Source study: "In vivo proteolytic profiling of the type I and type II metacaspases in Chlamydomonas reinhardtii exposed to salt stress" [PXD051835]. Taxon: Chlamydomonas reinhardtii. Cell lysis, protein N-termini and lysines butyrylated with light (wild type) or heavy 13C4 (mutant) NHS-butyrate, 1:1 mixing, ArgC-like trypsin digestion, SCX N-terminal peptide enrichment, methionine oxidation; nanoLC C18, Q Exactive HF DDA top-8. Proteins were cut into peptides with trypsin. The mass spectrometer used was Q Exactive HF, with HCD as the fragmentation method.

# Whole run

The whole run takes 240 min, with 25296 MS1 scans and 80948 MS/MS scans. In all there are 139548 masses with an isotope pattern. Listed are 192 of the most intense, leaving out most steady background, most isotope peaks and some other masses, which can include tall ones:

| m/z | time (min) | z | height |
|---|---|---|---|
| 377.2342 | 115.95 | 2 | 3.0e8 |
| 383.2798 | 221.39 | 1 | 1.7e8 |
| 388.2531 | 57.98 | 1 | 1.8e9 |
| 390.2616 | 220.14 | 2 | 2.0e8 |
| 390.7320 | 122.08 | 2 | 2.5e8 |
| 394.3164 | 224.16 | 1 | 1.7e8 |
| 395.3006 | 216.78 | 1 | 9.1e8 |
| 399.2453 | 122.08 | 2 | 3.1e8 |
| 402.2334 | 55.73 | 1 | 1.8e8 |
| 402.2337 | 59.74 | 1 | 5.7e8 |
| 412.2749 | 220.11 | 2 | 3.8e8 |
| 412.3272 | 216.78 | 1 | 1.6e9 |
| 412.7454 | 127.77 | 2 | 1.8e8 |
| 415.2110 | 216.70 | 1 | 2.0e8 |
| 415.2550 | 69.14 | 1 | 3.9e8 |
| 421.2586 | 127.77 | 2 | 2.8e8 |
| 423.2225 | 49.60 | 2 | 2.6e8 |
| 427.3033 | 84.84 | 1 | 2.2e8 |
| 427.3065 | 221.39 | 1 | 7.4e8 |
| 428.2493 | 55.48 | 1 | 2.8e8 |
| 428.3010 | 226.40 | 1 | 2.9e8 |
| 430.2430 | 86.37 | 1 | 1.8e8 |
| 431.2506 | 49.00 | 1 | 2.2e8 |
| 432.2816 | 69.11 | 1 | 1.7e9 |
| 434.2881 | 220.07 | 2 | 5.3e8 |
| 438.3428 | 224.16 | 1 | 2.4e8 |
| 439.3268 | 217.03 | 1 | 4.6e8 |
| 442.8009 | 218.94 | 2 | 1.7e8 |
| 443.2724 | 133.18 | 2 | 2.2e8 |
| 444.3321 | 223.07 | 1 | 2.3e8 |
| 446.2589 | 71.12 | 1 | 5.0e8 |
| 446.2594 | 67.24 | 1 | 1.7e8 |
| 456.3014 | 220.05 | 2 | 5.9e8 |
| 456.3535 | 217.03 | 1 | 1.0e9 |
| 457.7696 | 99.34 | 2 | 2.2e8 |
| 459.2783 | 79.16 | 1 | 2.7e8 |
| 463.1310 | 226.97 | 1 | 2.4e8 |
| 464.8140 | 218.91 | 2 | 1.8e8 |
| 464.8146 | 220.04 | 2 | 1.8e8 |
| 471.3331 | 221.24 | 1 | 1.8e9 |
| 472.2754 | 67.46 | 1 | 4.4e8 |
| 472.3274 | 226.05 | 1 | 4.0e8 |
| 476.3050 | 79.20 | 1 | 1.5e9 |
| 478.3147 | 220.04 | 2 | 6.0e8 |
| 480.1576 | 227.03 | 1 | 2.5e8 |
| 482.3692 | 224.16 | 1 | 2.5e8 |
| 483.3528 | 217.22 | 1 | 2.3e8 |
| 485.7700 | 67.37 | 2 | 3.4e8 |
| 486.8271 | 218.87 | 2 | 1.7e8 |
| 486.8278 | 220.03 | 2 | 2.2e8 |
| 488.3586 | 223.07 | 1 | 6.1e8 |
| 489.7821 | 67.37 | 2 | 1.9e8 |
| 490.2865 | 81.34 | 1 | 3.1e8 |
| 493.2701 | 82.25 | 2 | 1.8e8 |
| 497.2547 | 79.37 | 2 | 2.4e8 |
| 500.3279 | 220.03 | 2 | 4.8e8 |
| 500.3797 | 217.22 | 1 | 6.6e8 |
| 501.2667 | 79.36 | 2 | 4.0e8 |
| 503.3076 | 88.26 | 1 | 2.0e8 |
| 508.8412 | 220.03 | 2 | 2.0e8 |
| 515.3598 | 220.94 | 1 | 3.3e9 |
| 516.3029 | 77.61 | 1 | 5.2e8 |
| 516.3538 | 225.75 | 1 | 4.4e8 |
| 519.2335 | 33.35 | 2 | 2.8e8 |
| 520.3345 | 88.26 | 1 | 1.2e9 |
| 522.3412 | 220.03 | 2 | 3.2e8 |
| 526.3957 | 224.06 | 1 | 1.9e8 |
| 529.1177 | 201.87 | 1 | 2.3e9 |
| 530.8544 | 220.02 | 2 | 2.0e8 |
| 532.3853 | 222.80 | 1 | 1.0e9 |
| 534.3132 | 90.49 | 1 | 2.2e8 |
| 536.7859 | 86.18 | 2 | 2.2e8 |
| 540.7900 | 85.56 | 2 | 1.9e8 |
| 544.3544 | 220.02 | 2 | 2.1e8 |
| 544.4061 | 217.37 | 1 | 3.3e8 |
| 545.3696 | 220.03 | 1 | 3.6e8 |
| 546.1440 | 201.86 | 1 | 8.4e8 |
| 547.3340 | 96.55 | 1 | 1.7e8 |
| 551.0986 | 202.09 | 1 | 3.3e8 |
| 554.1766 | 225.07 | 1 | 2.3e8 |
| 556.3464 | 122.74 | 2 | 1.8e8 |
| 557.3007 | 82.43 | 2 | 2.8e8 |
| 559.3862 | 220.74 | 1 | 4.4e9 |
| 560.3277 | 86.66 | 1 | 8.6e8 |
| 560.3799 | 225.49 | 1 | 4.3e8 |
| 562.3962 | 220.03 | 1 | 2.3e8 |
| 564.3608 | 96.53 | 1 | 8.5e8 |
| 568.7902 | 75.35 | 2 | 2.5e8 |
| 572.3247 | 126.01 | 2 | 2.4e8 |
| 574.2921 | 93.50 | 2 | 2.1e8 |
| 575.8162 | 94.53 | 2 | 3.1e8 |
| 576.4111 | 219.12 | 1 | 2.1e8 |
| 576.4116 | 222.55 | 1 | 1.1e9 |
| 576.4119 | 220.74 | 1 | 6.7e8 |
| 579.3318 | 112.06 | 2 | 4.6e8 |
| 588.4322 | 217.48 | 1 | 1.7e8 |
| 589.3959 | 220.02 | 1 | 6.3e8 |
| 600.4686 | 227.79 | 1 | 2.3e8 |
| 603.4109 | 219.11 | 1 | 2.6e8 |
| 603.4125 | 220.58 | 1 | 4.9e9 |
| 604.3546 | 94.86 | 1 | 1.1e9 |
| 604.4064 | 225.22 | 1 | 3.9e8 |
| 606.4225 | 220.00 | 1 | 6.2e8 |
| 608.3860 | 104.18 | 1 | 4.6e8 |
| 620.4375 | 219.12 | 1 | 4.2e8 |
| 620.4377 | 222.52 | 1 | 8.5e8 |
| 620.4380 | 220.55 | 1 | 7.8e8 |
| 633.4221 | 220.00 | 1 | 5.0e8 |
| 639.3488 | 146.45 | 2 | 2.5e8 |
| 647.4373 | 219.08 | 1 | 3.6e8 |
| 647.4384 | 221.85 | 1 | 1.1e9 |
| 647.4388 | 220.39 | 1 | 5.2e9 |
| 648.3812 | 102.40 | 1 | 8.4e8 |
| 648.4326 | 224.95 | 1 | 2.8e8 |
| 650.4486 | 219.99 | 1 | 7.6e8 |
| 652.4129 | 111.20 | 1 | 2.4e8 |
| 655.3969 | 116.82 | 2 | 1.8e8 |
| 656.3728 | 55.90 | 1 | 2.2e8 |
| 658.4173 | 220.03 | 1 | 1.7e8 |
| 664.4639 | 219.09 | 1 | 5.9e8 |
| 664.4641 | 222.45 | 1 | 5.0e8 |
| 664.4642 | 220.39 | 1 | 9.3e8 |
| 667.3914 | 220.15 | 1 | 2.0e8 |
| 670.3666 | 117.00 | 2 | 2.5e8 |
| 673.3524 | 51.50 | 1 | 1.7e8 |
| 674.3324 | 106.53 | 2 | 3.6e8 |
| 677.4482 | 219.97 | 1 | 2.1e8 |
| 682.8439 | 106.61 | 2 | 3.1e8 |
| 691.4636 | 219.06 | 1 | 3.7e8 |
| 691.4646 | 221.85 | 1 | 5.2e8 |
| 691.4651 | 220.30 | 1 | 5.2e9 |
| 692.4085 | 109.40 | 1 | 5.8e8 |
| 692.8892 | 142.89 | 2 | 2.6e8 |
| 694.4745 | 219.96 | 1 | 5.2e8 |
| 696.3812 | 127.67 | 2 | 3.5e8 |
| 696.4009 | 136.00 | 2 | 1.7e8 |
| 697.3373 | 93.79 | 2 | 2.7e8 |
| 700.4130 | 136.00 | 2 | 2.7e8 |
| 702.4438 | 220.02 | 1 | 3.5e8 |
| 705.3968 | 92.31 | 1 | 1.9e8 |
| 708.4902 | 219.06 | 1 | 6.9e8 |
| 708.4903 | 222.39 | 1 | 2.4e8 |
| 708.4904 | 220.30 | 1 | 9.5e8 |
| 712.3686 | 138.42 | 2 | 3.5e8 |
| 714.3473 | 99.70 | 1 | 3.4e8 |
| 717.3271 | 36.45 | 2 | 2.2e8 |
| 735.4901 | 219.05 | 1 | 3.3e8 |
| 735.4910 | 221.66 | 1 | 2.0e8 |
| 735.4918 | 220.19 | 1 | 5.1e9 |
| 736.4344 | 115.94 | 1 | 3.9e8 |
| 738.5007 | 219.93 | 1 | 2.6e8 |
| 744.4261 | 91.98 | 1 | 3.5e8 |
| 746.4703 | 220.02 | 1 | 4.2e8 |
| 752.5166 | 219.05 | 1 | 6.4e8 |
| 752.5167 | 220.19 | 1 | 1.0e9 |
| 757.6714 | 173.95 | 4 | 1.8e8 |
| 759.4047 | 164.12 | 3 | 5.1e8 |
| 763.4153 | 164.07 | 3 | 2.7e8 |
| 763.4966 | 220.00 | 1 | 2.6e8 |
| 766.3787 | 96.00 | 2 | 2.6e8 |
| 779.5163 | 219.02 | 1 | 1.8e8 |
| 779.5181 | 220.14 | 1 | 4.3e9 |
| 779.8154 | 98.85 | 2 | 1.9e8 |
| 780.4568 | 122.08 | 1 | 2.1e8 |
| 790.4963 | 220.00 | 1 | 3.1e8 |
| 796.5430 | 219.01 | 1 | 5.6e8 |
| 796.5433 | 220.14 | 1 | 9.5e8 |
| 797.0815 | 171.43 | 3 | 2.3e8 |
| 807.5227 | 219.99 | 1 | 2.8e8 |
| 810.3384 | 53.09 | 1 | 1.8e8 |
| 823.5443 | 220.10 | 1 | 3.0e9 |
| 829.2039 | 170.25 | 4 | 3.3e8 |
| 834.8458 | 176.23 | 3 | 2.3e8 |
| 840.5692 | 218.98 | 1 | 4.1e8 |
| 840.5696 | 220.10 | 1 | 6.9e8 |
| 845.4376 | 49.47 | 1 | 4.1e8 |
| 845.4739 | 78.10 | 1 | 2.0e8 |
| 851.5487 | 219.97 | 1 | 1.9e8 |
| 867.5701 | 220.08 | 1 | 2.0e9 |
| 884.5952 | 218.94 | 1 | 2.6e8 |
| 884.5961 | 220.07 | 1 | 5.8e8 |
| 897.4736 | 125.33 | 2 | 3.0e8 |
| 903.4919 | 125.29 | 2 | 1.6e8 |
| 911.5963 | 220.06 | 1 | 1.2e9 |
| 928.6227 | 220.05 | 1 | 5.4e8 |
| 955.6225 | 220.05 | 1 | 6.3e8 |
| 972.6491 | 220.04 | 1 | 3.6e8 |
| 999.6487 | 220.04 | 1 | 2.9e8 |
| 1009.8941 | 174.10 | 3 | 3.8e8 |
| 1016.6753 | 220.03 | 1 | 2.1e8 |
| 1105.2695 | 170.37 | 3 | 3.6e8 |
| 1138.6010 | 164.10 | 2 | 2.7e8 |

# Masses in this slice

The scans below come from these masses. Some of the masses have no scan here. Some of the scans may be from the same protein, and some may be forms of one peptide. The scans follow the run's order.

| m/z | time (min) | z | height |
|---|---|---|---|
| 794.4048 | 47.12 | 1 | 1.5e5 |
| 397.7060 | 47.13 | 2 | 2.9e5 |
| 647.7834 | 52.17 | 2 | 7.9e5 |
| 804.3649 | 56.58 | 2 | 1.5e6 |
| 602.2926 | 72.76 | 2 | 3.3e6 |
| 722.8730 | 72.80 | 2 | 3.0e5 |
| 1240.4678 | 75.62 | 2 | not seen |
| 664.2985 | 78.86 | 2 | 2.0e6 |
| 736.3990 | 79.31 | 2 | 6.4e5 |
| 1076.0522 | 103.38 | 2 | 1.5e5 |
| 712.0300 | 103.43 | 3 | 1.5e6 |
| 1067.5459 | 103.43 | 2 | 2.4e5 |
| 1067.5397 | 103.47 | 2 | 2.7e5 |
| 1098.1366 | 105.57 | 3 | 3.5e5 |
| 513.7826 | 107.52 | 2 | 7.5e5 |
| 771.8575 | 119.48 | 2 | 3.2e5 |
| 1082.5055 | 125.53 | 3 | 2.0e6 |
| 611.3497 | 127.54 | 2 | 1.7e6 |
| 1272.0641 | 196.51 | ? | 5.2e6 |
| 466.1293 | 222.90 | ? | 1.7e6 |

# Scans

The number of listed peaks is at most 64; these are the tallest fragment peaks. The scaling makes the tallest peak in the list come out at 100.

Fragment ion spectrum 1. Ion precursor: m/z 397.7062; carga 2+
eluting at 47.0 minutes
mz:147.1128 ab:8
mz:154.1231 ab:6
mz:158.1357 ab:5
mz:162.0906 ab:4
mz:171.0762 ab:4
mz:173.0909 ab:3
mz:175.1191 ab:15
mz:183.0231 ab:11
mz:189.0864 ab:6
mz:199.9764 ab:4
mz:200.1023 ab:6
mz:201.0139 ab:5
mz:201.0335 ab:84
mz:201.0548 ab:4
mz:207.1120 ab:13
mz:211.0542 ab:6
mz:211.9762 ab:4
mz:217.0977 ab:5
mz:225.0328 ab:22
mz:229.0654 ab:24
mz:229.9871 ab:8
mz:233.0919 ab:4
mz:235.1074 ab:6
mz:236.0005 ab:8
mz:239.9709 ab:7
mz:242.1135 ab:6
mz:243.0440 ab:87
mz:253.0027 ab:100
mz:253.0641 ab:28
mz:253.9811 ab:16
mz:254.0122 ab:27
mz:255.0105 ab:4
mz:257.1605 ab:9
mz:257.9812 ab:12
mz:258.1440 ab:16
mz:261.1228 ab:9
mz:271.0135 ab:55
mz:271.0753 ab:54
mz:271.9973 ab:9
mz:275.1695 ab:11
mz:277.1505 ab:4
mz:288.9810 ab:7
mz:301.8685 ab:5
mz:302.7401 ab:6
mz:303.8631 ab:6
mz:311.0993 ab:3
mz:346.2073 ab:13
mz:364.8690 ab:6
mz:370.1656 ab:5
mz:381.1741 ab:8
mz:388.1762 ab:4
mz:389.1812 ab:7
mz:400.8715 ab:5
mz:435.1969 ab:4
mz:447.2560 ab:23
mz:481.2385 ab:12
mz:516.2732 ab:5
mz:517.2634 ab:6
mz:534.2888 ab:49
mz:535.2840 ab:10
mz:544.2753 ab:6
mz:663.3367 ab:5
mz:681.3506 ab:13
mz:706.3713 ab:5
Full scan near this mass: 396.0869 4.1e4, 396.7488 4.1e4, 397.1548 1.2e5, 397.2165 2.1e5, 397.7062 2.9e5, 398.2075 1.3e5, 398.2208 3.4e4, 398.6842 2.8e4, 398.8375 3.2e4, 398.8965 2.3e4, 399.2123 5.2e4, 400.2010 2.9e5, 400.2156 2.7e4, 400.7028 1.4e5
Fragment matches: y1 (147.1128), y2 (275.1695), y3 (346.2073), y4 (447.2560), y5 (534.2888), y6 (681.3506), b2 (261.1228), y2-H2O (257.1605), y2-NH3 (258.1440), y5-H2O (516.2732), y5-NH3 (517.2634), y6-H2O (663.3367)
Match: [Acetyl]-AFSTAQK
Match confidence: near certain, 98%
Protein: Uncharacterized protein (CHLRE_10g434200v5, A8IAV8)

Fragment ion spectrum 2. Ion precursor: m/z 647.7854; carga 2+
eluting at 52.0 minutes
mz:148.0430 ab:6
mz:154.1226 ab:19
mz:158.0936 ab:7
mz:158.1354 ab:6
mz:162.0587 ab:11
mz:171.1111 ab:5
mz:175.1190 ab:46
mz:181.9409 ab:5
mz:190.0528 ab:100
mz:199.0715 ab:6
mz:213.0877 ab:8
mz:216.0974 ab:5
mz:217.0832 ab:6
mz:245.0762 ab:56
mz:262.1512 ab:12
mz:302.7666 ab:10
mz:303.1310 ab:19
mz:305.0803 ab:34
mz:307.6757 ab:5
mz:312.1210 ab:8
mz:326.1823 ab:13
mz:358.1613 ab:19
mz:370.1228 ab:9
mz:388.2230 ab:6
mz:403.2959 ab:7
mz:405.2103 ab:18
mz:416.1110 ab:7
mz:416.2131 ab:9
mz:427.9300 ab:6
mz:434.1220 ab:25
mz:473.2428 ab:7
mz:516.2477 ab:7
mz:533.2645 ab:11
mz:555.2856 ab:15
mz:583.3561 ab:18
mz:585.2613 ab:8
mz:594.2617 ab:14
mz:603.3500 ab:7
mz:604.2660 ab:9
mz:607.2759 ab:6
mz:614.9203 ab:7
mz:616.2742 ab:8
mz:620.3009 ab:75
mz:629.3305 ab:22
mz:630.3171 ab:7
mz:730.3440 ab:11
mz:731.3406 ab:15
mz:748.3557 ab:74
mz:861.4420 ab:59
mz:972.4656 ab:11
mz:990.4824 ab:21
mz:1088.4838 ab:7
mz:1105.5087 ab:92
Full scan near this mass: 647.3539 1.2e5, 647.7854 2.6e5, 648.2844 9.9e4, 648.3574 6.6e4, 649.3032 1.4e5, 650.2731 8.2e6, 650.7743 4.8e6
Fragment matches: y1 (175.1190), y3 (405.2103), y4 (533.2645), y5 (620.3009), y6 (748.3557), y7 (861.4420), y8 (990.4824), y9 (1105.5087), b1 (190.0528), b2 (305.0803), b3 (434.1220), y1-NH3 (158.0936), y6-H2O (730.3440), y8-H2O (972.4656), y9-NH3 (1088.4838), b3-CH4SO (370.1228), b3-H2O (416.1110), a1 (162.0587), internal QS (216.0974), internal DE-CO (217.0832), internal DE (245.0762), internal DEL (358.1613)
Match: [Acetyl]-M[Oxidation]DELQSQTER
Match confidence: near certain, 99%
Protein: Dynein regulatory complex protein 1 (DRC1, P0DL09)

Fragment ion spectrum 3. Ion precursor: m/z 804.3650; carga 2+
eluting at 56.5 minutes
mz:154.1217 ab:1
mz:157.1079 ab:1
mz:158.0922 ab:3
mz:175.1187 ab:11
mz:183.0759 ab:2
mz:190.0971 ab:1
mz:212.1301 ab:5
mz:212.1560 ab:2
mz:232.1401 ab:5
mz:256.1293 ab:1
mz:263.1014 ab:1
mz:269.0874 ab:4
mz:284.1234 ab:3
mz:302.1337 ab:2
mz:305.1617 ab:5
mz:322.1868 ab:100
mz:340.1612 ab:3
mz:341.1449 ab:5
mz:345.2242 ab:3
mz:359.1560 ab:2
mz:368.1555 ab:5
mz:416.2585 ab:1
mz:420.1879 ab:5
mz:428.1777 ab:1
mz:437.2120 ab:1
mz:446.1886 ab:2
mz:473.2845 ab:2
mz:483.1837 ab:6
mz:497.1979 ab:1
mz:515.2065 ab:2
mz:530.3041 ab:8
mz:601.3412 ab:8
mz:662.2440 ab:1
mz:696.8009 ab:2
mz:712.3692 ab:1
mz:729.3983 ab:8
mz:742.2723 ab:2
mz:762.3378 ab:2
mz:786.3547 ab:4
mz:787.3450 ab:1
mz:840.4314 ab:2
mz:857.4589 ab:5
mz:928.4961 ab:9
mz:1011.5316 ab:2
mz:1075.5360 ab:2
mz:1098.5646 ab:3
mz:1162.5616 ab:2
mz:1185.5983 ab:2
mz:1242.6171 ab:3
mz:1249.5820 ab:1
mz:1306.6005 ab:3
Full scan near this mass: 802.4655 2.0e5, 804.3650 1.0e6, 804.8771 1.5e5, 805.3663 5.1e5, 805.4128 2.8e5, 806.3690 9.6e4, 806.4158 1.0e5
Fragment matches: y1 (175.1187), y2 (232.1401), y3 (345.2242), y4 (416.2585), y5 (473.2845), y6 (530.3041), y7 (601.3412), y8 (729.3983), y9 (857.4589), y10 (928.4961), y11 (1075.5360), y12 (1162.5616), b3 (302.1337), b4 (359.1560), b5 (446.1886), y1-H2O (157.1079), y1-NH3 (158.0922), y8-NH3 (712.3692), y9-NH3 (840.4314), y11-CH4SO (1011.5316), y12-CH4SO (1098.5646), y13-CH4SO (1185.5983), y14-CH4SO (1242.6171), b2-H2O (183.0759), b3-H2O (284.1234), b4-H2O (341.1449), b5-H2O (428.1777), b6-H2O (515.2065), b7-H2O (662.2440)
Match: [Acetyl]-SATGSSM[Oxidation]AQQAGGALGR
Match confidence: very likely, 90%
Protein: Peptidase M50 domain-containing protein (CHLRE_02g115050v5, A0A2K3E387)

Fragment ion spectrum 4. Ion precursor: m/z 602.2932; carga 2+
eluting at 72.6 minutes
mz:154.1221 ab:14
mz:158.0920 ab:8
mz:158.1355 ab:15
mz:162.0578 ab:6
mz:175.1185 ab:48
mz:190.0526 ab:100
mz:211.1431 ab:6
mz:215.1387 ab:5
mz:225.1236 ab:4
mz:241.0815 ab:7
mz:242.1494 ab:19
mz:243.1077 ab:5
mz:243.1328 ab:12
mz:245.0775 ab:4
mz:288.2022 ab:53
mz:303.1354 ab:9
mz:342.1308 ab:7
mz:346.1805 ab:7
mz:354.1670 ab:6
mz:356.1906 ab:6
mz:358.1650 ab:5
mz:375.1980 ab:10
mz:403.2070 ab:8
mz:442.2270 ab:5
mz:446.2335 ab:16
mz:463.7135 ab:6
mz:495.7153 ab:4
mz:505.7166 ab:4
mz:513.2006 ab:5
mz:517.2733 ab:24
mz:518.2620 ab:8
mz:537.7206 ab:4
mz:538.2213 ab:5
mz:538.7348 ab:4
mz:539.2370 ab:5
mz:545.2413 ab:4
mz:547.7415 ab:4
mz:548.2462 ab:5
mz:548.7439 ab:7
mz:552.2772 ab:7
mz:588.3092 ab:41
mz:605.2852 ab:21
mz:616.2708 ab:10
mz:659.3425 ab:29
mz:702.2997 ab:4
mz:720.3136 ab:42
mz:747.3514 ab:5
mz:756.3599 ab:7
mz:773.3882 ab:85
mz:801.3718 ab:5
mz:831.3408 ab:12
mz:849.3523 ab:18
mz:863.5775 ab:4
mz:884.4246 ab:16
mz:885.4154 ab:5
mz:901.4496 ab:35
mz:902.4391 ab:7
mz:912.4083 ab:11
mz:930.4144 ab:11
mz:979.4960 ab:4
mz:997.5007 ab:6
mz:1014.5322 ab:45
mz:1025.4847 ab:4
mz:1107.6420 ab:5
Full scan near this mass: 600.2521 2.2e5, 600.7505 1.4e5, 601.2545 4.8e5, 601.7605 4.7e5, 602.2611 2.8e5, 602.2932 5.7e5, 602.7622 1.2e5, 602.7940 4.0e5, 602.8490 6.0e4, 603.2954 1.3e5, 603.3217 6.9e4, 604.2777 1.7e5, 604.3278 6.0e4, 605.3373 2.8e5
Fragment matches: y1 (175.1185), y3 (375.1980), y4 (446.2335), y5 (517.2733), y6 (588.3092), y7 (659.3425), y8 (773.3882), y9 (901.4496), y10 (1014.5322), b1 (190.0526), b2 (303.1354), b4 (545.2413), b5 (616.2708), y1-NH3 (158.0920), y3-NH3 (358.1650), y8-NH3 (756.3599), y9-NH3 (884.4246), y9-H2O++ (442.2270), y10-NH3 (997.5007), b5-CH4SO (552.2772), a1 (162.0578), a3 (403.2070), internal LQ (242.1494), internal QN (243.1077), internal LQN (356.1906)
Match: [Acetyl]-M[Oxidation]LQNAAAAAER
Match confidence: near certain, 99%
Protein: Glycosyltransferase (CHLRE_07g332500v5, A0A2K3DK17)

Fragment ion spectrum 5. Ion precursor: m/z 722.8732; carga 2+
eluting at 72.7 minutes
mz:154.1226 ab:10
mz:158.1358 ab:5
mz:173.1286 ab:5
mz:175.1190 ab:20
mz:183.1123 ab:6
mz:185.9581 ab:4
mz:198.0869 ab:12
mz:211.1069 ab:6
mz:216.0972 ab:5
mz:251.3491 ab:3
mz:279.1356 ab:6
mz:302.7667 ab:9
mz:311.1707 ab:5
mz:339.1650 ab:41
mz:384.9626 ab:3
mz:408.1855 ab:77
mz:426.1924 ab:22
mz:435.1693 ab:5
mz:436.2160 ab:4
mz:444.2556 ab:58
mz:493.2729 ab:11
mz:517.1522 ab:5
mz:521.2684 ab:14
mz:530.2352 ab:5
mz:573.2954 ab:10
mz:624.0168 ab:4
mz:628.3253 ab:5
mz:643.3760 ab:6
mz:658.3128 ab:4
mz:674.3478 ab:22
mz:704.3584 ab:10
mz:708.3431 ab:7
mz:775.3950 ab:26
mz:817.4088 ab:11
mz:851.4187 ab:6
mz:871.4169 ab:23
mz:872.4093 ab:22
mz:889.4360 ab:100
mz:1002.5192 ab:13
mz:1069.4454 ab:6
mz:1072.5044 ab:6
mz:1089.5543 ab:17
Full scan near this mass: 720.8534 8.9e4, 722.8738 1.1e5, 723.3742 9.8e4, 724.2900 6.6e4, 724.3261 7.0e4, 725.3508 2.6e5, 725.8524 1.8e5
Fragment matches: y1 (175.1190), y4 (444.2556), y5 (573.2954), y6 (674.3478), y7 (775.3950), y8 (889.4360), y9 (1002.5192), y10 (1089.5543), y8-NH3 (872.4093), y8-H2O++ (436.2160), b2-NH3 (211.1069), b3-NH3 (339.1650), internal QS-H2O (198.0869), internal QS (216.0972)
Match: QVQSINTTEPTAR
Match confidence: near certain, 99%
Protein: Uncharacterized protein (CHLRE_12g517050v5, A8J6A9)

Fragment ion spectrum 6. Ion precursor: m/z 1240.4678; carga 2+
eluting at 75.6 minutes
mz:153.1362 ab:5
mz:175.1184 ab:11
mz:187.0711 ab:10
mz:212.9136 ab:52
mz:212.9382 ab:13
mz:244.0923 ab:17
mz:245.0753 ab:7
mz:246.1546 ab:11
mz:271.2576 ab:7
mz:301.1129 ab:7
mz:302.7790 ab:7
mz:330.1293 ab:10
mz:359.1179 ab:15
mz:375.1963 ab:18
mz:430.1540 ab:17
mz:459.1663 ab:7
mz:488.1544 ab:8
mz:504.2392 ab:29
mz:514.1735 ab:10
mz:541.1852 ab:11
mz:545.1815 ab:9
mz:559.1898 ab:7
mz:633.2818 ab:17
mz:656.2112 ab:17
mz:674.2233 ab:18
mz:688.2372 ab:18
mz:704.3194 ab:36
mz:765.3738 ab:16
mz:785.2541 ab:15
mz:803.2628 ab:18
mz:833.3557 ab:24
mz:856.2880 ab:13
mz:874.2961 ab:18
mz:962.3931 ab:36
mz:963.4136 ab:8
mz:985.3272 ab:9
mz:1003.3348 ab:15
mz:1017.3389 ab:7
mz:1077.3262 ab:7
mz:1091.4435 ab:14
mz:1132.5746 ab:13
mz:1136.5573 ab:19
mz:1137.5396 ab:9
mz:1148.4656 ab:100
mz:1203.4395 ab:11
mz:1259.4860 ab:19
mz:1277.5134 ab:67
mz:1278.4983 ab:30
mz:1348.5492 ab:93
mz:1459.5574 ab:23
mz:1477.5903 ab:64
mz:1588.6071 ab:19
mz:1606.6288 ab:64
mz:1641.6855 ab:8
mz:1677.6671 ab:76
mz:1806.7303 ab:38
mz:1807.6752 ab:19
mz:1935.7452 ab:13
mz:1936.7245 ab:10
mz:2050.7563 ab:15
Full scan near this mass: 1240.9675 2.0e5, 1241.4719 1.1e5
Fragment matches: y1 (175.1184), y2 (246.1546), y3 (375.1963), y4 (504.2392), y5 (633.2818), y6 (704.3194), y7 (833.3557), y8 (962.3931), y9 (1091.4435), y10 (1148.4656), y11 (1277.5134), y12 (1348.5492), y13 (1477.5903), y14 (1606.6288), y15 (1677.6671), y16 (1806.7303), y17 (1935.7452), y18 (2050.7563), b2 (187.0711), b3 (244.0923), b4 (301.1129), b5 (430.1540), b6 (545.1815), b7 (674.2233), b8 (803.2628), b9 (874.2961), b10 (1003.3348), b12 (1203.4395), y11-H2O (1259.4860), y13-H2O (1459.5574), y14-H2O (1588.6071), b7-H2O (656.2112), b8-H2O (785.2541), b9-H2O (856.2880), b10-H2O (985.3272), internal ED (245.0753), internal EEA (330.1293), internal GGED (359.1179)
Match: DAGGEDEEAEEAEGEEEAEEEAR
Match confidence: near certain, 99%
Protein: DnaJ-like protein (CHLRE_05g240650v5, A0A2K3DT64)

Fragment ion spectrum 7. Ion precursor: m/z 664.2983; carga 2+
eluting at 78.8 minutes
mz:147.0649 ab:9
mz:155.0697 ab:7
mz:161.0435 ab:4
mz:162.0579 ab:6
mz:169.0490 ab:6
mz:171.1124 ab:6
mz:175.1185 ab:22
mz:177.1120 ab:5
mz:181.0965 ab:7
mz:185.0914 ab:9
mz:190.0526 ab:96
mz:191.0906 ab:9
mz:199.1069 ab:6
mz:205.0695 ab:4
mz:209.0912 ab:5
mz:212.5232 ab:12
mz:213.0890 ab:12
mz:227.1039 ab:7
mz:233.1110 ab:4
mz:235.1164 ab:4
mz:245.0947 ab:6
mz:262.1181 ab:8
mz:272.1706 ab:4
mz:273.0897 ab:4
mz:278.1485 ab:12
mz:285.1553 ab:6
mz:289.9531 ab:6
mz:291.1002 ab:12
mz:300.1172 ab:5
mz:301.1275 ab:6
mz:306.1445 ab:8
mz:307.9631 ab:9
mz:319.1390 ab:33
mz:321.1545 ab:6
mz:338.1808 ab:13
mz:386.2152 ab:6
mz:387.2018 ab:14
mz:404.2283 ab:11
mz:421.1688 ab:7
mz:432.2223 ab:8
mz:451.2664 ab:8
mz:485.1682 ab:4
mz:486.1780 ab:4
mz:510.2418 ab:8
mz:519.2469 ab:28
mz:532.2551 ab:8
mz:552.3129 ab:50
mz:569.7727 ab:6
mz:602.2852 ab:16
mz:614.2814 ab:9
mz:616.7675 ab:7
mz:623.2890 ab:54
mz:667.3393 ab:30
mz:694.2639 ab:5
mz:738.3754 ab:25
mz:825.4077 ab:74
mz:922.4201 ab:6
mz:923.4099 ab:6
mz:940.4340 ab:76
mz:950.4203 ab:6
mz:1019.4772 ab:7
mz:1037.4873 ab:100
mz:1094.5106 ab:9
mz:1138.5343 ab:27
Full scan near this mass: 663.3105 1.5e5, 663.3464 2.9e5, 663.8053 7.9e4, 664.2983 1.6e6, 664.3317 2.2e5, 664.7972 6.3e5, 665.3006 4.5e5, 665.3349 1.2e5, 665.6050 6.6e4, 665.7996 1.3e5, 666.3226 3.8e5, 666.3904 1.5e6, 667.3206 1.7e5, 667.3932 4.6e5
Fragment matches: y1 (175.1185), y2 (338.1808), y3 (451.2664), y4 (552.3129), y5 (667.3393), y6 (738.3754), y7 (825.4077), y8 (940.4340), y9 (1037.4873), y9++ (519.2469), y10 (1138.5343), y10++ (569.7727), b1 (190.0526), b2 (291.1002), y2-NH3 (321.1545), y8-H2O (922.4201), y8-NH3 (923.4099), y9-H2O (1019.4772), y9-H2O++ (510.2418), b2-CH4SO (227.1039), b2-H2O (273.0897), b4-H2O (485.1682), a1 (162.0579), internal TP-CO (171.1124), internal TP-H2O (181.0965), internal TP (199.1069), internal PDS (300.1172), internal PDSAD (486.1780)
Match: [Acetyl]-M[Oxidation]TPDSADTLYR
Match confidence: near certain, 99%
Protein: START domain-containing protein (CHLRE_10g430300v5, A8IBG7)

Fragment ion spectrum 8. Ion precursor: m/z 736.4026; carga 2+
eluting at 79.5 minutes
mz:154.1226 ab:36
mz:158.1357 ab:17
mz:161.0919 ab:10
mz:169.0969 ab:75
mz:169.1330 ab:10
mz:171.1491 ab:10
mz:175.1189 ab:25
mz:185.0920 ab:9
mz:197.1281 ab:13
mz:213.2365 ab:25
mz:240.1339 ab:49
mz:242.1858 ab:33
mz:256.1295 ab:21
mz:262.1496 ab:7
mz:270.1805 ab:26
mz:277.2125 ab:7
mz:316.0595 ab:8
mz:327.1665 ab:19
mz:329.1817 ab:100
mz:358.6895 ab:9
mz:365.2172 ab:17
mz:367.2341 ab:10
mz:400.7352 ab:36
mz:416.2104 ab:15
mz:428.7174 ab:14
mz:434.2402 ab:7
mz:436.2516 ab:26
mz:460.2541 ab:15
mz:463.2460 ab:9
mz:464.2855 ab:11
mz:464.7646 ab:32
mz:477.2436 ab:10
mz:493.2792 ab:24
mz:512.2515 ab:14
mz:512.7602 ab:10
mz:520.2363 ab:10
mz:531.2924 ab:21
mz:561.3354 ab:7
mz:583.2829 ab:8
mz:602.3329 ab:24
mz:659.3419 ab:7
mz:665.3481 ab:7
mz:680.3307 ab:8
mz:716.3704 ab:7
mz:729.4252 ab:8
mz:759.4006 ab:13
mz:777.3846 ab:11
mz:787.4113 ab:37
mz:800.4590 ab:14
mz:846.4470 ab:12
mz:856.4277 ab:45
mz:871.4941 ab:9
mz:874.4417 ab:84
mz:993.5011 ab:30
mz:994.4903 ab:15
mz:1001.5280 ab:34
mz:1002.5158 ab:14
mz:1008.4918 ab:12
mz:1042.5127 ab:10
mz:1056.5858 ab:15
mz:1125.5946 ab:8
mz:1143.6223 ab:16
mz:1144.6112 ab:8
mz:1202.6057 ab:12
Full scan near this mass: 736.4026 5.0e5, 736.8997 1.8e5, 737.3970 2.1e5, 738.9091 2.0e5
Fragment matches: y2 (161.0919), y4 (329.1817), y5 (416.2104), y13 (1008.4918), y15 (1202.6057), b2 (270.1805), b3 (367.2341), b4 (464.2855), b5 (561.3354), b7 (729.4252), b8 (800.4590), b8++ (400.7352), b9 (871.4941), b9++ (436.2516), b10++ (464.7646), b11++ (493.2792), b12 (1056.5858), b13 (1143.6223), y8-H2O (583.2829), b13-H2O (1125.5946), a1 (171.1491), a2 (242.1858), internal PAA (240.1339), internal ASP (256.1295), internal ASPA (327.1665), internal PPPAA (434.2402), internal PPPPA (460.2541), internal PPPPAA (531.2924)
Match: K[Butyryl]APPPPAAAGGASPAAA
Match confidence: very likely, 90%
Protein: Sugar phosphate transporter domain-containing protein (CHLRE_01g045550v5, A8HN02)

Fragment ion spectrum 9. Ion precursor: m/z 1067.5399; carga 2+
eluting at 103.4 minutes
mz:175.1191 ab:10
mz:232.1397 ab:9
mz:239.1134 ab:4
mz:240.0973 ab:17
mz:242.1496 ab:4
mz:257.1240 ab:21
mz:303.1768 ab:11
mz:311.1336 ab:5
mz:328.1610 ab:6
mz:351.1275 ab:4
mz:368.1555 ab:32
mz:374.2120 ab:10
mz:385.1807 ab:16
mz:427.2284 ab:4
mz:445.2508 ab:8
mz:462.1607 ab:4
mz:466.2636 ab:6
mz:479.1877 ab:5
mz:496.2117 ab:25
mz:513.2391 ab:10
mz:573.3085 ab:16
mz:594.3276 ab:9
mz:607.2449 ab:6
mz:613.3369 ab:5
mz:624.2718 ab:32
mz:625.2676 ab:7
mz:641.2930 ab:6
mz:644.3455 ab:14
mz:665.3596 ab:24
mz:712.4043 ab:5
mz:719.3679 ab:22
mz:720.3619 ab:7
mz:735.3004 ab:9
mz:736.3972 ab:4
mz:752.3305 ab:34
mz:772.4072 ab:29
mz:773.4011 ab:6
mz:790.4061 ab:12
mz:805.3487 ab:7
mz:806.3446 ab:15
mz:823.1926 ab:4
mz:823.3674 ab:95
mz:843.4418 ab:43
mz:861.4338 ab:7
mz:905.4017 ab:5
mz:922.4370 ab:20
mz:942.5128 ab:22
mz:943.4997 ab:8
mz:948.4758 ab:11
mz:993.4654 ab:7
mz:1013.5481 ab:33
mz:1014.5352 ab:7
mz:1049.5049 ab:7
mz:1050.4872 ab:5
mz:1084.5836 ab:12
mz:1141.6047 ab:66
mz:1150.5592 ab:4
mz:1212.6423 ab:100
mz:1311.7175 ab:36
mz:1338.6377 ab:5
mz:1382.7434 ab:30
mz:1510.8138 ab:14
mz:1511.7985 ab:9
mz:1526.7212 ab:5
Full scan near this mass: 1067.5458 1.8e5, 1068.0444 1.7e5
Fragment matches: y1 (175.1191), y2 (232.1397), y3 (303.1768), y4 (374.2120), y5 (445.2508), y7 (573.3085), y8 (644.3455), y10 (772.4072), y11 (843.4418), y12 (942.5128), y13 (1013.5481), y14 (1084.5836), y15 (1141.6047), y16 (1212.6423), y17 (1311.7175), y18 (1382.7434), y19 (1510.8138), b2 (240.0973), b3 (368.1555), b4 (496.2117), b5 (624.2718), b6 (752.3305), b7 (823.3674), b8 (922.4370), b9 (993.4654), b10 (1050.4872), b3-NH3 (351.1275), b4-NH3 (479.1877), b5-NH3 (607.2449), b6-NH3 (735.3004), b7-NH3 (806.3446), b8-NH3 (905.4017), internal AVA (242.1496), internal QQ (257.1240), internal QQA (328.1610), internal QQQ (385.1807), internal QQAV (427.2284), internal QQQQ (513.2391)
Match: [Gln->pyro-Glu]-QQQQQQAVAGAAVAGAAGAAAAGR
Match confidence: near certain, 99%
Protein: Uncharacterized protein (CHLRE_02g144001v5, A0A2K3E3X1)

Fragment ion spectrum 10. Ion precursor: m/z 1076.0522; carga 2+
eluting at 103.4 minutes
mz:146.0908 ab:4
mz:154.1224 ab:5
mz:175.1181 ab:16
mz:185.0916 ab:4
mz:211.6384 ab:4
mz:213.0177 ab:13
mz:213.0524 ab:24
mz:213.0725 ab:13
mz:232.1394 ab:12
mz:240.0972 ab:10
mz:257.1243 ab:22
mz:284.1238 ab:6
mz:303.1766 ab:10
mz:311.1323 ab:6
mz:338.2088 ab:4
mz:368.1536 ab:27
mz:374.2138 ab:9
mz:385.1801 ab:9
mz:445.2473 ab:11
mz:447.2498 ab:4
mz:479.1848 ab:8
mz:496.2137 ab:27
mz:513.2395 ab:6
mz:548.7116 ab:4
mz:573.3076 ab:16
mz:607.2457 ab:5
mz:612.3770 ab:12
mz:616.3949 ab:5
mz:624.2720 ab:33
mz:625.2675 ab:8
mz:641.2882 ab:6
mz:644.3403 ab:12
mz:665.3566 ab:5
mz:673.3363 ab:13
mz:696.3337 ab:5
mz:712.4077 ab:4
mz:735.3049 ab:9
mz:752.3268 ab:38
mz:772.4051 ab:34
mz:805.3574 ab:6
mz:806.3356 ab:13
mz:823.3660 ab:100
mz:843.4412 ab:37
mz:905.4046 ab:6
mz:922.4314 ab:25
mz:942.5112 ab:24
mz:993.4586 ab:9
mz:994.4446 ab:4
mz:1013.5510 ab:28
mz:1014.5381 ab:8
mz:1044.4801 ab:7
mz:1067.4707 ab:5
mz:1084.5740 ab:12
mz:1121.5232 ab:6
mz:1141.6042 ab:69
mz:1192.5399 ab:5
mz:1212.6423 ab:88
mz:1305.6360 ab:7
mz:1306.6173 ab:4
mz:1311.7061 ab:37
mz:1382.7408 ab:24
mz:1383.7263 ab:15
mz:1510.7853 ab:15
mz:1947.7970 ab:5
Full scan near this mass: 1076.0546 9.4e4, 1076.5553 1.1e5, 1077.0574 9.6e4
Against scan 9, this peptide measures about 17.02 Da heavier. Recurring here: that scan's y12, y13, y14, y15, y16, y17, y18 and y19. Moved by the same mass: scan 9's b2 to 257.1243, b3 to 385.1801, b4 to 513.2395, b5 to 641.2882.
Fragment matches: y1 (175.1181), y2 (232.1394), y3 (303.1766), y4 (374.2138), y5 (445.2473), y7 (573.3076), y8 (644.3403), y10 (772.4051), y11 (843.4412), y12 (942.5112), y13 (1013.5510), y14 (1084.5740), y15 (1141.6042), y16 (1212.6423), y17 (1311.7061), y18 (1382.7408), y19 (1510.7853), b2 (257.1243), b3 (385.1801), b4 (513.2395), b5 (641.2882), b2-NH3 (240.0972), b3-NH3 (368.1536), b4-NH3 (496.2137), b5-NH3 (624.2720), b6-NH3 (752.3268), b7-NH3 (823.3660), b8-NH3 (922.4314), b9-NH3 (993.4586), b11-NH3 (1121.5232)
Match: QQQQQQAVAGAAVAGAAGAAAAGR
Match confidence: near certain, 99%
Protein: Uncharacterized protein (CHLRE_02g144001v5, A0A2K3E3X1)

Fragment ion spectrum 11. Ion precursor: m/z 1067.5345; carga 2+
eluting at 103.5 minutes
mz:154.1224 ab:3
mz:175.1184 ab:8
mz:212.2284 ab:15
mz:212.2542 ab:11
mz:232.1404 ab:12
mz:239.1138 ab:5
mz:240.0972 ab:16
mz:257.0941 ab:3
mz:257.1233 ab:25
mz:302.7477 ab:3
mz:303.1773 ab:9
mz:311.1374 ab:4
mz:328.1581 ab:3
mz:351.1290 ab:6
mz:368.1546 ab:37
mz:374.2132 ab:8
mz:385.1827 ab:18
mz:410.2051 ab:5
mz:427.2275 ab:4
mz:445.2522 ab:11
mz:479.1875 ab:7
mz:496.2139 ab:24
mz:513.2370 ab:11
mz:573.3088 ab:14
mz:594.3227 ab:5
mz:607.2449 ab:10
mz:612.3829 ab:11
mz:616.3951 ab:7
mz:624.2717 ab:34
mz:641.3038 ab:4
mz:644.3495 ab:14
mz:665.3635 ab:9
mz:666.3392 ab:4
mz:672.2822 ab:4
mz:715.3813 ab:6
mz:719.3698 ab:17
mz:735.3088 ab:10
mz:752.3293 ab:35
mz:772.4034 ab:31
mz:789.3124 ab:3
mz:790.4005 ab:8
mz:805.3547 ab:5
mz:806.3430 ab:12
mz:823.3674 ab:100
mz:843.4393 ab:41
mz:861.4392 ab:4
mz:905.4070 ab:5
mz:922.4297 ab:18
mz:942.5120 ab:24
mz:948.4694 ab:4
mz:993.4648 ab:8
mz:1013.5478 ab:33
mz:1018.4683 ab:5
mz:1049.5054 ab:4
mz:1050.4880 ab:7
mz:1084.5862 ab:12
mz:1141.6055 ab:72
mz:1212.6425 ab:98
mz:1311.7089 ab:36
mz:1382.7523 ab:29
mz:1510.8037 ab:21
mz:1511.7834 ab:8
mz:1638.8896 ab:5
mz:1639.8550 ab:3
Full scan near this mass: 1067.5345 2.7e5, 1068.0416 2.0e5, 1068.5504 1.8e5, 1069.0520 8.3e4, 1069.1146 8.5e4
The same precursor as scan 9 and at about the same time. The peaks in common include scan 9's y12, y13, y14, y15, y16, y17, y18 and y19.
Fragment matches: y1 (175.1184), y2 (232.1404), y3 (303.1773), y4 (374.2132), y5 (445.2522), y7 (573.3088), y8 (644.3495), y9 (715.3813), y10 (772.4034), y11 (843.4393), y12 (942.5120), y13 (1013.5478), y14 (1084.5862), y15 (1141.6055), y16 (1212.6425), y17 (1311.7089), y18 (1382.7523), y19 (1510.8037), b2 (240.0972), b3 (368.1546), b4 (496.2139), b5 (624.2717), b6 (752.3293), b7 (823.3674), b8 (922.4297), b9 (993.4648), b10 (1050.4880), b3-NH3 (351.1290), b4-NH3 (479.1875), b5-NH3 (607.2449), b6-NH3 (735.3088), b7-H2O (805.3547), b7-NH3 (806.3430), b8-NH3 (905.4070), internal QQ (257.1233), internal QQA (328.1581), internal QQQ (385.1827), internal QQAV (427.2275), internal QQQQ (513.2370)
Match: [Gln->pyro-Glu]-QQQQQQAVAGAAVAGAAGAAAAGR
Match confidence: near certain, 99%
Protein: Uncharacterized protein (CHLRE_02g144001v5, A0A2K3E3X1)

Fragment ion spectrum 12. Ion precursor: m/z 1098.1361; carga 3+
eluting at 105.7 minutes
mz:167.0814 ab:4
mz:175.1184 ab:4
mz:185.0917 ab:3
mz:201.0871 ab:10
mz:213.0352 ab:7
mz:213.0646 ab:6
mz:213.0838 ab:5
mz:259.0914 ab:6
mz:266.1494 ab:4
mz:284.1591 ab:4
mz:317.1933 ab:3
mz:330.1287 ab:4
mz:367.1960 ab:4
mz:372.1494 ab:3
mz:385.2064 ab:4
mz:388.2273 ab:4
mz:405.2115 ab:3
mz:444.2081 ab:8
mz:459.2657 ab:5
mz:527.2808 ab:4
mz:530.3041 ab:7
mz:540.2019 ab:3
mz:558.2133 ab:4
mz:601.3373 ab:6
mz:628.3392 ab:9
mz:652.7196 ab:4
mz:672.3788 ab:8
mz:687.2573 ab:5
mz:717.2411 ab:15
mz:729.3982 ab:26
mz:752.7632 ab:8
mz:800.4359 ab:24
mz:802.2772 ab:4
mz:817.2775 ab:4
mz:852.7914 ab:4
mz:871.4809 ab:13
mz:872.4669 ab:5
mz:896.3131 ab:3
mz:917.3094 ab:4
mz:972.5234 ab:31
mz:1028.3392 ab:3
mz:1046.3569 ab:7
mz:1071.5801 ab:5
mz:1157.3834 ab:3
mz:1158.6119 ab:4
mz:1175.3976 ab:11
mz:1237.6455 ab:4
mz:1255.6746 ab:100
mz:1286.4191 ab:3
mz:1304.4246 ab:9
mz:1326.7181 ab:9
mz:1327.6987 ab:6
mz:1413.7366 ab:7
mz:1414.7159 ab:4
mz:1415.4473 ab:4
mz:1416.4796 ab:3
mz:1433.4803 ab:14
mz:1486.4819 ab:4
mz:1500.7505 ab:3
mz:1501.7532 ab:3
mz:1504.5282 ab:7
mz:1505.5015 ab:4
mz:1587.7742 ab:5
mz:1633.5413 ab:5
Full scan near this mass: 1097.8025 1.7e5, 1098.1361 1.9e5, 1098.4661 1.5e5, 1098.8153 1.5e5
Fragment matches: y1 (175.1184), y3 (317.1933), y4 (388.2273), y5 (459.2657), y6 (530.3041), y7 (601.3373), y8 (672.3788), y9 (729.3982), y10 (800.4359), y11 (871.4809), y12 (972.5234), y13 (1071.5801), y14 (1158.6119), y15 (1255.6746), y15++ (628.3392), y16 (1326.7181), y17 (1413.7366), y18 (1500.7505), b5 (372.1494), b7 (558.2133), b8 (687.2573), b9 (802.2772), b10 (917.3094), b11 (1046.3569), b12 (1175.3976), b13 (1304.4246), b14 (1433.4803), b15 (1504.5282), b16 (1633.5413), y15-H2O (1237.6455), b7-H2O (540.2019), b11-H2O (1028.3392), b12-H2O (1157.3834), b13-H2O (1286.4191), b14-H2O (1415.4473), b15-H2O (1486.4819), internal PS-H2O (167.0814), internal PS (185.0917), internal EA (201.0871), internal EE (259.0914), internal PSV-H2O (266.1494), internal PSV (284.1591), internal EEA (330.1287), internal PSVT (385.2064), internal PSVTAA (527.2808), y18 13C (1501.7532)
Match: AAGGDGEEDDEEEEAEASSSAPSVTAAGAAAAAAAR via the M+1 peak
Match confidence: near certain, 99%
Protein: Radical SAM core domain-containing protein (CHLRE_01g028450v5, A0A2K3E6Q5)

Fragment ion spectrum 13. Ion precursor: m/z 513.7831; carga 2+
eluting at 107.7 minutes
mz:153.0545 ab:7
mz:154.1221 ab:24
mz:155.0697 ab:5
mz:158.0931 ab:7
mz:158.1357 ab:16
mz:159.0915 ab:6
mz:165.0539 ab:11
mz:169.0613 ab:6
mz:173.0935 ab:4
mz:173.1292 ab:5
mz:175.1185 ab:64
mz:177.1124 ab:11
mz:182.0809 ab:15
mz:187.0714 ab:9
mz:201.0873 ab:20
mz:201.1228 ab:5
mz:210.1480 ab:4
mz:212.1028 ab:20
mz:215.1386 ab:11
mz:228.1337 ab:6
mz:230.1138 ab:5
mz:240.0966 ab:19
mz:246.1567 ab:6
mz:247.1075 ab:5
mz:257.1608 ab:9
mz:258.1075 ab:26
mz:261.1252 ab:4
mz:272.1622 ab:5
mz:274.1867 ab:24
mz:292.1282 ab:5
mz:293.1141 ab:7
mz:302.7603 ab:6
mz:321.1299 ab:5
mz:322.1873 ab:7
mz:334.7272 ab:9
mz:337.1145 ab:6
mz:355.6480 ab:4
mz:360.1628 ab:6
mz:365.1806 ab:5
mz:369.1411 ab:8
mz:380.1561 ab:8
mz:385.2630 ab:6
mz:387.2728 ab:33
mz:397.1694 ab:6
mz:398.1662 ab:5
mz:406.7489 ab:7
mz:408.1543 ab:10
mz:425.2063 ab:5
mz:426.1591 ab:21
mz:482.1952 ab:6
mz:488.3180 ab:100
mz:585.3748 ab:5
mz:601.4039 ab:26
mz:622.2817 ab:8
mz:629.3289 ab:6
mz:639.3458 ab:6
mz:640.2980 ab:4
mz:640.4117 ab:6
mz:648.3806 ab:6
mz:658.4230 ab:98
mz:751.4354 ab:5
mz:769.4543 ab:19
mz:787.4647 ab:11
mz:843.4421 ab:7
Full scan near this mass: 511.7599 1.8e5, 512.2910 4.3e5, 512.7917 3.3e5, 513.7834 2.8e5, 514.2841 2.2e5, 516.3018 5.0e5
Fragment matches: y1 (175.1185), y2 (274.1867), y3 (387.2728), y4 (488.3180), y5 (601.4039), y6 (658.4230), y7 (787.4647), b2 (169.0613), b3 (240.0966), b4 (369.1411), b5 (426.1591), b7 (640.2980), y1-NH3 (158.0931), y2-NH3 (257.1608), y6-H2O (640.4117), y7-H2O (769.4543), b5-H2O (408.1543), b7-H2O (622.2817), a3 (212.1028), a5 (398.1662), internal AE-CO (173.0935), internal EG (187.0714), internal AE (201.0873), internal LT (215.1386), internal GAE (258.1075), internal GLT (272.1622)
Match: [Gln->pyro-Glu]-QGAEGLTLVR
Match confidence: near certain, 99%
Protein: Uncharacterized protein (CHLRE_08g367200v5, A0A2K3DGZ2)

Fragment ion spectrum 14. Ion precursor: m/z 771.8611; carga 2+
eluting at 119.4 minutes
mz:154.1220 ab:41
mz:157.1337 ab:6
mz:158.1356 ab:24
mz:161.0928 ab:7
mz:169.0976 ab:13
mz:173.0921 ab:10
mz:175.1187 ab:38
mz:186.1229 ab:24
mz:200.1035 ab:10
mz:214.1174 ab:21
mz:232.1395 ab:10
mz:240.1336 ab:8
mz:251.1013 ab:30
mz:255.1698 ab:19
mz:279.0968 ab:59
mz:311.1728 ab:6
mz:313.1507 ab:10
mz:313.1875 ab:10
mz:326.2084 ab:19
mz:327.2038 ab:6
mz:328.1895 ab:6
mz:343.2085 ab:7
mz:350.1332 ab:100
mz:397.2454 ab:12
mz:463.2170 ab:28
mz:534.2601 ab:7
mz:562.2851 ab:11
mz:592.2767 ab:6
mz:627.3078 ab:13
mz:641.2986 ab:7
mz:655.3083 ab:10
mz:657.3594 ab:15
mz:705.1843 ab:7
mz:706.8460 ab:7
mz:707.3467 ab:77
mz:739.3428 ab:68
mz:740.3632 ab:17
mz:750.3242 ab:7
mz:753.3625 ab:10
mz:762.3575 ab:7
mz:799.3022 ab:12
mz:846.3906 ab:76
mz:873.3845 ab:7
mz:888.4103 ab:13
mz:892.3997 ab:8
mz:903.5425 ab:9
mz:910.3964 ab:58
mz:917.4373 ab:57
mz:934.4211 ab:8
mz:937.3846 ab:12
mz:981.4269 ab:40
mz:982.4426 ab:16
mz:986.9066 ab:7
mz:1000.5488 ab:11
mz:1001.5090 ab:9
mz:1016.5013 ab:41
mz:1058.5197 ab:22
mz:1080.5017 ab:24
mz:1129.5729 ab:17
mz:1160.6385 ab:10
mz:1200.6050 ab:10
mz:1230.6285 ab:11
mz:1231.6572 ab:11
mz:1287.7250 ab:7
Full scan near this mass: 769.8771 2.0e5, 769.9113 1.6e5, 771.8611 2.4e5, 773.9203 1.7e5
Fragment matches: y2 (161.0928), y9 (910.3964), y10 (981.4269), y11 (1080.5017), b2 (279.0968), b3 (350.1332), b4 (463.2170), b5 (562.2851), y9-CH4SO (846.3906), y10-CH4SO (917.4373), y11-CH4SO (1016.5013), a2 (251.1013)
Match: DYALVAPPGM[Oxidation]EVTAA and a sodium ion in place of a proton (+21.982 Da), position not fixed by the fragments
Match confidence: toss-up, 40%
Protein: Uncharacterized protein (CHLRE_03g193000v5, A0A2K3DYF3), if the peptide is right

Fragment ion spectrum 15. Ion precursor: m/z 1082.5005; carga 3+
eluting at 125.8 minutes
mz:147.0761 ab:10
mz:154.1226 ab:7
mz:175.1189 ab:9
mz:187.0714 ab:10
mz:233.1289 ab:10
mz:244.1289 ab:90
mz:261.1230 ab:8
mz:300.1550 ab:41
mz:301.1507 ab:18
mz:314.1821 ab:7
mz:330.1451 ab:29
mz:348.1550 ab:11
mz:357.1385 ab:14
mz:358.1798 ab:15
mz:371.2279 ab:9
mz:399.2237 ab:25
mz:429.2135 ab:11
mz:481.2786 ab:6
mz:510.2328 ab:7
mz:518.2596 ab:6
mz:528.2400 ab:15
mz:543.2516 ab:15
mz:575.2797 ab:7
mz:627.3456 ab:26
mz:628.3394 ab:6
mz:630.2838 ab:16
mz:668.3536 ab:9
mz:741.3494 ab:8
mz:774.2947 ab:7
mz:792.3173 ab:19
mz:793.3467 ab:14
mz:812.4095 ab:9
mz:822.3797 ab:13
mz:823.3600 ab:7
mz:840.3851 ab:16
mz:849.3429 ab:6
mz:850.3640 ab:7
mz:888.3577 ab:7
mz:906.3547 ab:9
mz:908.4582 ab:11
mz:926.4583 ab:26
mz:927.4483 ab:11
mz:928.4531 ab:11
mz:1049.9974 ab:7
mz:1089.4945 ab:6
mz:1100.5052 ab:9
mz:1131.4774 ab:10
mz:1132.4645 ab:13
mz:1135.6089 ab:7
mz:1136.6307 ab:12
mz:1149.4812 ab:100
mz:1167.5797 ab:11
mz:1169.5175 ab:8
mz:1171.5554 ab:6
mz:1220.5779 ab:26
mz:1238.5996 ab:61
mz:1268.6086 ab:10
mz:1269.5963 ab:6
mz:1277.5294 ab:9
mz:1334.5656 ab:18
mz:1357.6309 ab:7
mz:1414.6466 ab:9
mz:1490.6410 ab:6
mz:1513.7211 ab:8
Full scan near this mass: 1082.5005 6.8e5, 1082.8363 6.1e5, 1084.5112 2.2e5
Fragment matches: y1 (147.0761), y2 (244.1289), y3 (301.1507), y6 (543.2516), y7 (630.2838), y8 (793.3467), y12 (1149.4812), y14 (1277.5294), y15 (1334.5656), y17 (1490.6410), b2 (187.0714), b3 (300.1550), b4 (399.2237), b9 (812.4095), b10 (926.4583), b14 (1238.5996), y12-H2O (1131.4774), a4 (371.2279), internal PY-CO (233.1289), internal PY (261.1230), internal PYS-H2O (330.1451), internal PYS (348.1550), internal PSGD (357.1385), internal PYSVA (518.2596), internal PATGSN (528.2400), internal PYSVAG (575.2797)
Match: EGIVPATGSNPGSAPYSVAGVGGAPSGDYSGQGGPQ
Match confidence: near certain, 98%
Protein: RRM domain-containing protein (CHLRE_08g364700v5, A0A2K3DGR7)

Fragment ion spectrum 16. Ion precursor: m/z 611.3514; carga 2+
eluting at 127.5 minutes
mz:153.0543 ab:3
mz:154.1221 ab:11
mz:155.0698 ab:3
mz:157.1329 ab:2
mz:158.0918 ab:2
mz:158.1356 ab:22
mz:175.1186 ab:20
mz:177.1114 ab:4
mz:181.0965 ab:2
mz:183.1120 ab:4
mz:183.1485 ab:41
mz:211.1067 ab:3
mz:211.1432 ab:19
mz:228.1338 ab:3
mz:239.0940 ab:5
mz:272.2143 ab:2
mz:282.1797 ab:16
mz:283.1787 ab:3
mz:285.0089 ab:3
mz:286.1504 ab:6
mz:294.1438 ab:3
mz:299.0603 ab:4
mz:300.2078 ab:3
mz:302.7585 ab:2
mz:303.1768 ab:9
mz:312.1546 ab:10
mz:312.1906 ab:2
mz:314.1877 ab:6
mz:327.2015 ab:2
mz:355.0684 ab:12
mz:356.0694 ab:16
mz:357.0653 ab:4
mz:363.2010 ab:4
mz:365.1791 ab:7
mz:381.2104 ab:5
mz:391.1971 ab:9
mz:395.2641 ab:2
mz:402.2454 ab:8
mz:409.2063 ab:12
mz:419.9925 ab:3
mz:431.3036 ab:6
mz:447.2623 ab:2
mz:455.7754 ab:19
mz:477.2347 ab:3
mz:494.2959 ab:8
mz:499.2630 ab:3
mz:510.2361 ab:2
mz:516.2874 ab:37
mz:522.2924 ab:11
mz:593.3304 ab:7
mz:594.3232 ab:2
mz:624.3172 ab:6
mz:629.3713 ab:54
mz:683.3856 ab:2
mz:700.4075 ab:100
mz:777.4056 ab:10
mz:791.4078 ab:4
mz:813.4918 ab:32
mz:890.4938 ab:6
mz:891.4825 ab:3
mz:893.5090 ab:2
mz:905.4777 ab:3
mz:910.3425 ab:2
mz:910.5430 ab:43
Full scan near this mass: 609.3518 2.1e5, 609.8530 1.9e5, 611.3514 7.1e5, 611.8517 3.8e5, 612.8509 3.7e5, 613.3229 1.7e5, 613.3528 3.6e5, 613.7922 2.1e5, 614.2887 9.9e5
Fragment matches: y1 (175.1186), y2 (303.1768), y3 (402.2454), y4 (516.2874), y5 (629.3713), y6 (700.4075), y7 (813.4918), y8 (910.5430), y8++ (455.7754), b2 (211.1067), b3 (312.1546), b4 (409.2063), b5 (522.2924), b6 (593.3304), y1-NH3 (158.0918), y2-NH3 (286.1504), y4-NH3 (499.2630), y6-NH3 (683.3856), y8-NH3++ (447.2623), b3-H2O (294.1438), b4-H2O (391.1971), a2 (183.1120), a4 (381.2104), a5 (494.2959), internal PL-CO (183.1485), internal PL (211.1432), internal LN (228.1338), internal PLA (282.1797), internal TPL (312.1906), internal LNV (327.2015), internal PLAL (395.2641)
Match: [Gln->pyro-Glu]-QVTPLALNVQR
Match confidence: near certain, 99%
Protein: IC97/Casc1 N-terminal domain-containing protein (CHLRE_14g631200v5, A0A2K3CYR5)

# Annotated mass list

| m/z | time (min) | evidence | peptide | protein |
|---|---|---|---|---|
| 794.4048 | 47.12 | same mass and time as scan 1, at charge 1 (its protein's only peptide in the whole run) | [Acetyl]-AFSTAQK | Uncharacterized protein (A8IAV8) (rests on one peptide) |
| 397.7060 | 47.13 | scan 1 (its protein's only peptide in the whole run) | [Acetyl]-AFSTAQK | Uncharacterized protein (A8IAV8) (rests on one peptide) |
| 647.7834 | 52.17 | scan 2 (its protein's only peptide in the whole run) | [Acetyl]-M[Oxidation]DELQSQTER | DRC1 (rests on one peptide) |
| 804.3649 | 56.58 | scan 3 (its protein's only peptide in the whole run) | [Acetyl]-SATGSSM[Oxidation]AQQAGGALGR | Peptidase M50 domain-containing protein (A0A2K3E387) (rests on one peptide) |
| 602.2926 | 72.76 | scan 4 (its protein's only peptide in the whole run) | [Acetyl]-M[Oxidation]LQNAAAAAER | Glycosyltransferase (A0A2K3DK17) (rests on one peptide) |
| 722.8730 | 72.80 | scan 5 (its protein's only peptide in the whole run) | QVQSINTTEPTAR | Uncharacterized protein (A8J6A9) (rests on one peptide) |
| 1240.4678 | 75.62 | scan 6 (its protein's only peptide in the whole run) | DAGGEDEEAEEAEGEEEAEEEAR | DnaJ-like protein (A0A2K3DT64) (rests on one peptide) |
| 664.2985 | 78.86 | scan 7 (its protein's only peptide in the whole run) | [Acetyl]-M[Oxidation]TPDSADTLYR | START domain-containing protein (A8IBG7) (rests on one peptide) |
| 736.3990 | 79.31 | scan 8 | K[Butyryl]APPPPAAAGGASPAAA | Sugar phosphate transporter domain-containing protein (A8HN02) |
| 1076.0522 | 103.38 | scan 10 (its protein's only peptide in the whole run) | QQQQQQAVAGAAVAGAAGAAAAGR | Uncharacterized protein (A0A2K3E3X1) (rests on one peptide) |
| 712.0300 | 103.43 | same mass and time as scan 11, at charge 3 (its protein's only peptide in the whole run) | [Gln->pyro-Glu]-QQQQQQAVAGAAVAGAAGAAAAGR | Uncharacterized protein (A0A2K3E3X1) (rests on one peptide) |
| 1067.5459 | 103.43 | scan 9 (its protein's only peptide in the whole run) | [Gln->pyro-Glu]-QQQQQQAVAGAAVAGAAGAAAAGR | Uncharacterized protein (A0A2K3E3X1) (rests on one peptide) |
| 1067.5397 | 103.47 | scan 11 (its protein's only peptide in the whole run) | [Gln->pyro-Glu]-QQQQQQAVAGAAVAGAAGAAAAGR | Uncharacterized protein (A0A2K3E3X1) (rests on one peptide) |
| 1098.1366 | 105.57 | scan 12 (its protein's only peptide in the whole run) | AAGGDGEEDDEEEEAEASSSAPSVTAAGAAAAAAAR via the M+1 peak | Radical SAM core domain-containing protein (A0A2K3E6Q5) (rests on one peptide) |
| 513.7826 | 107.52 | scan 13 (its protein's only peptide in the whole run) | [Gln->pyro-Glu]-QGAEGLTLVR | Uncharacterized protein (A0A2K3DGZ2) (rests on one peptide) |
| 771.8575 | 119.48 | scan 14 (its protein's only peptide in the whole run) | DYALVAPPGM[Oxidation]EVTAA plus a sodium ion in place of a proton (+21.982 Da), site not determined (only a guess) | Uncharacterized protein (A0A2K3DYF3), if the peptide is right (rests on one peptide) |
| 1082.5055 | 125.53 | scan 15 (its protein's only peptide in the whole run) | EGIVPATGSNPGSAPYSVAGVGGAPSGDYSGQGGPQ | RRM domain-containing protein (A0A2K3DGR7) (rests on one peptide) |
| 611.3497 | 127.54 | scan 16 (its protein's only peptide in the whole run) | [Gln->pyro-Glu]-QVTPLALNVQR | IC97/Casc1 N-terminal domain-containing protein (A0A2K3CYR5) (rests on one peptide) |
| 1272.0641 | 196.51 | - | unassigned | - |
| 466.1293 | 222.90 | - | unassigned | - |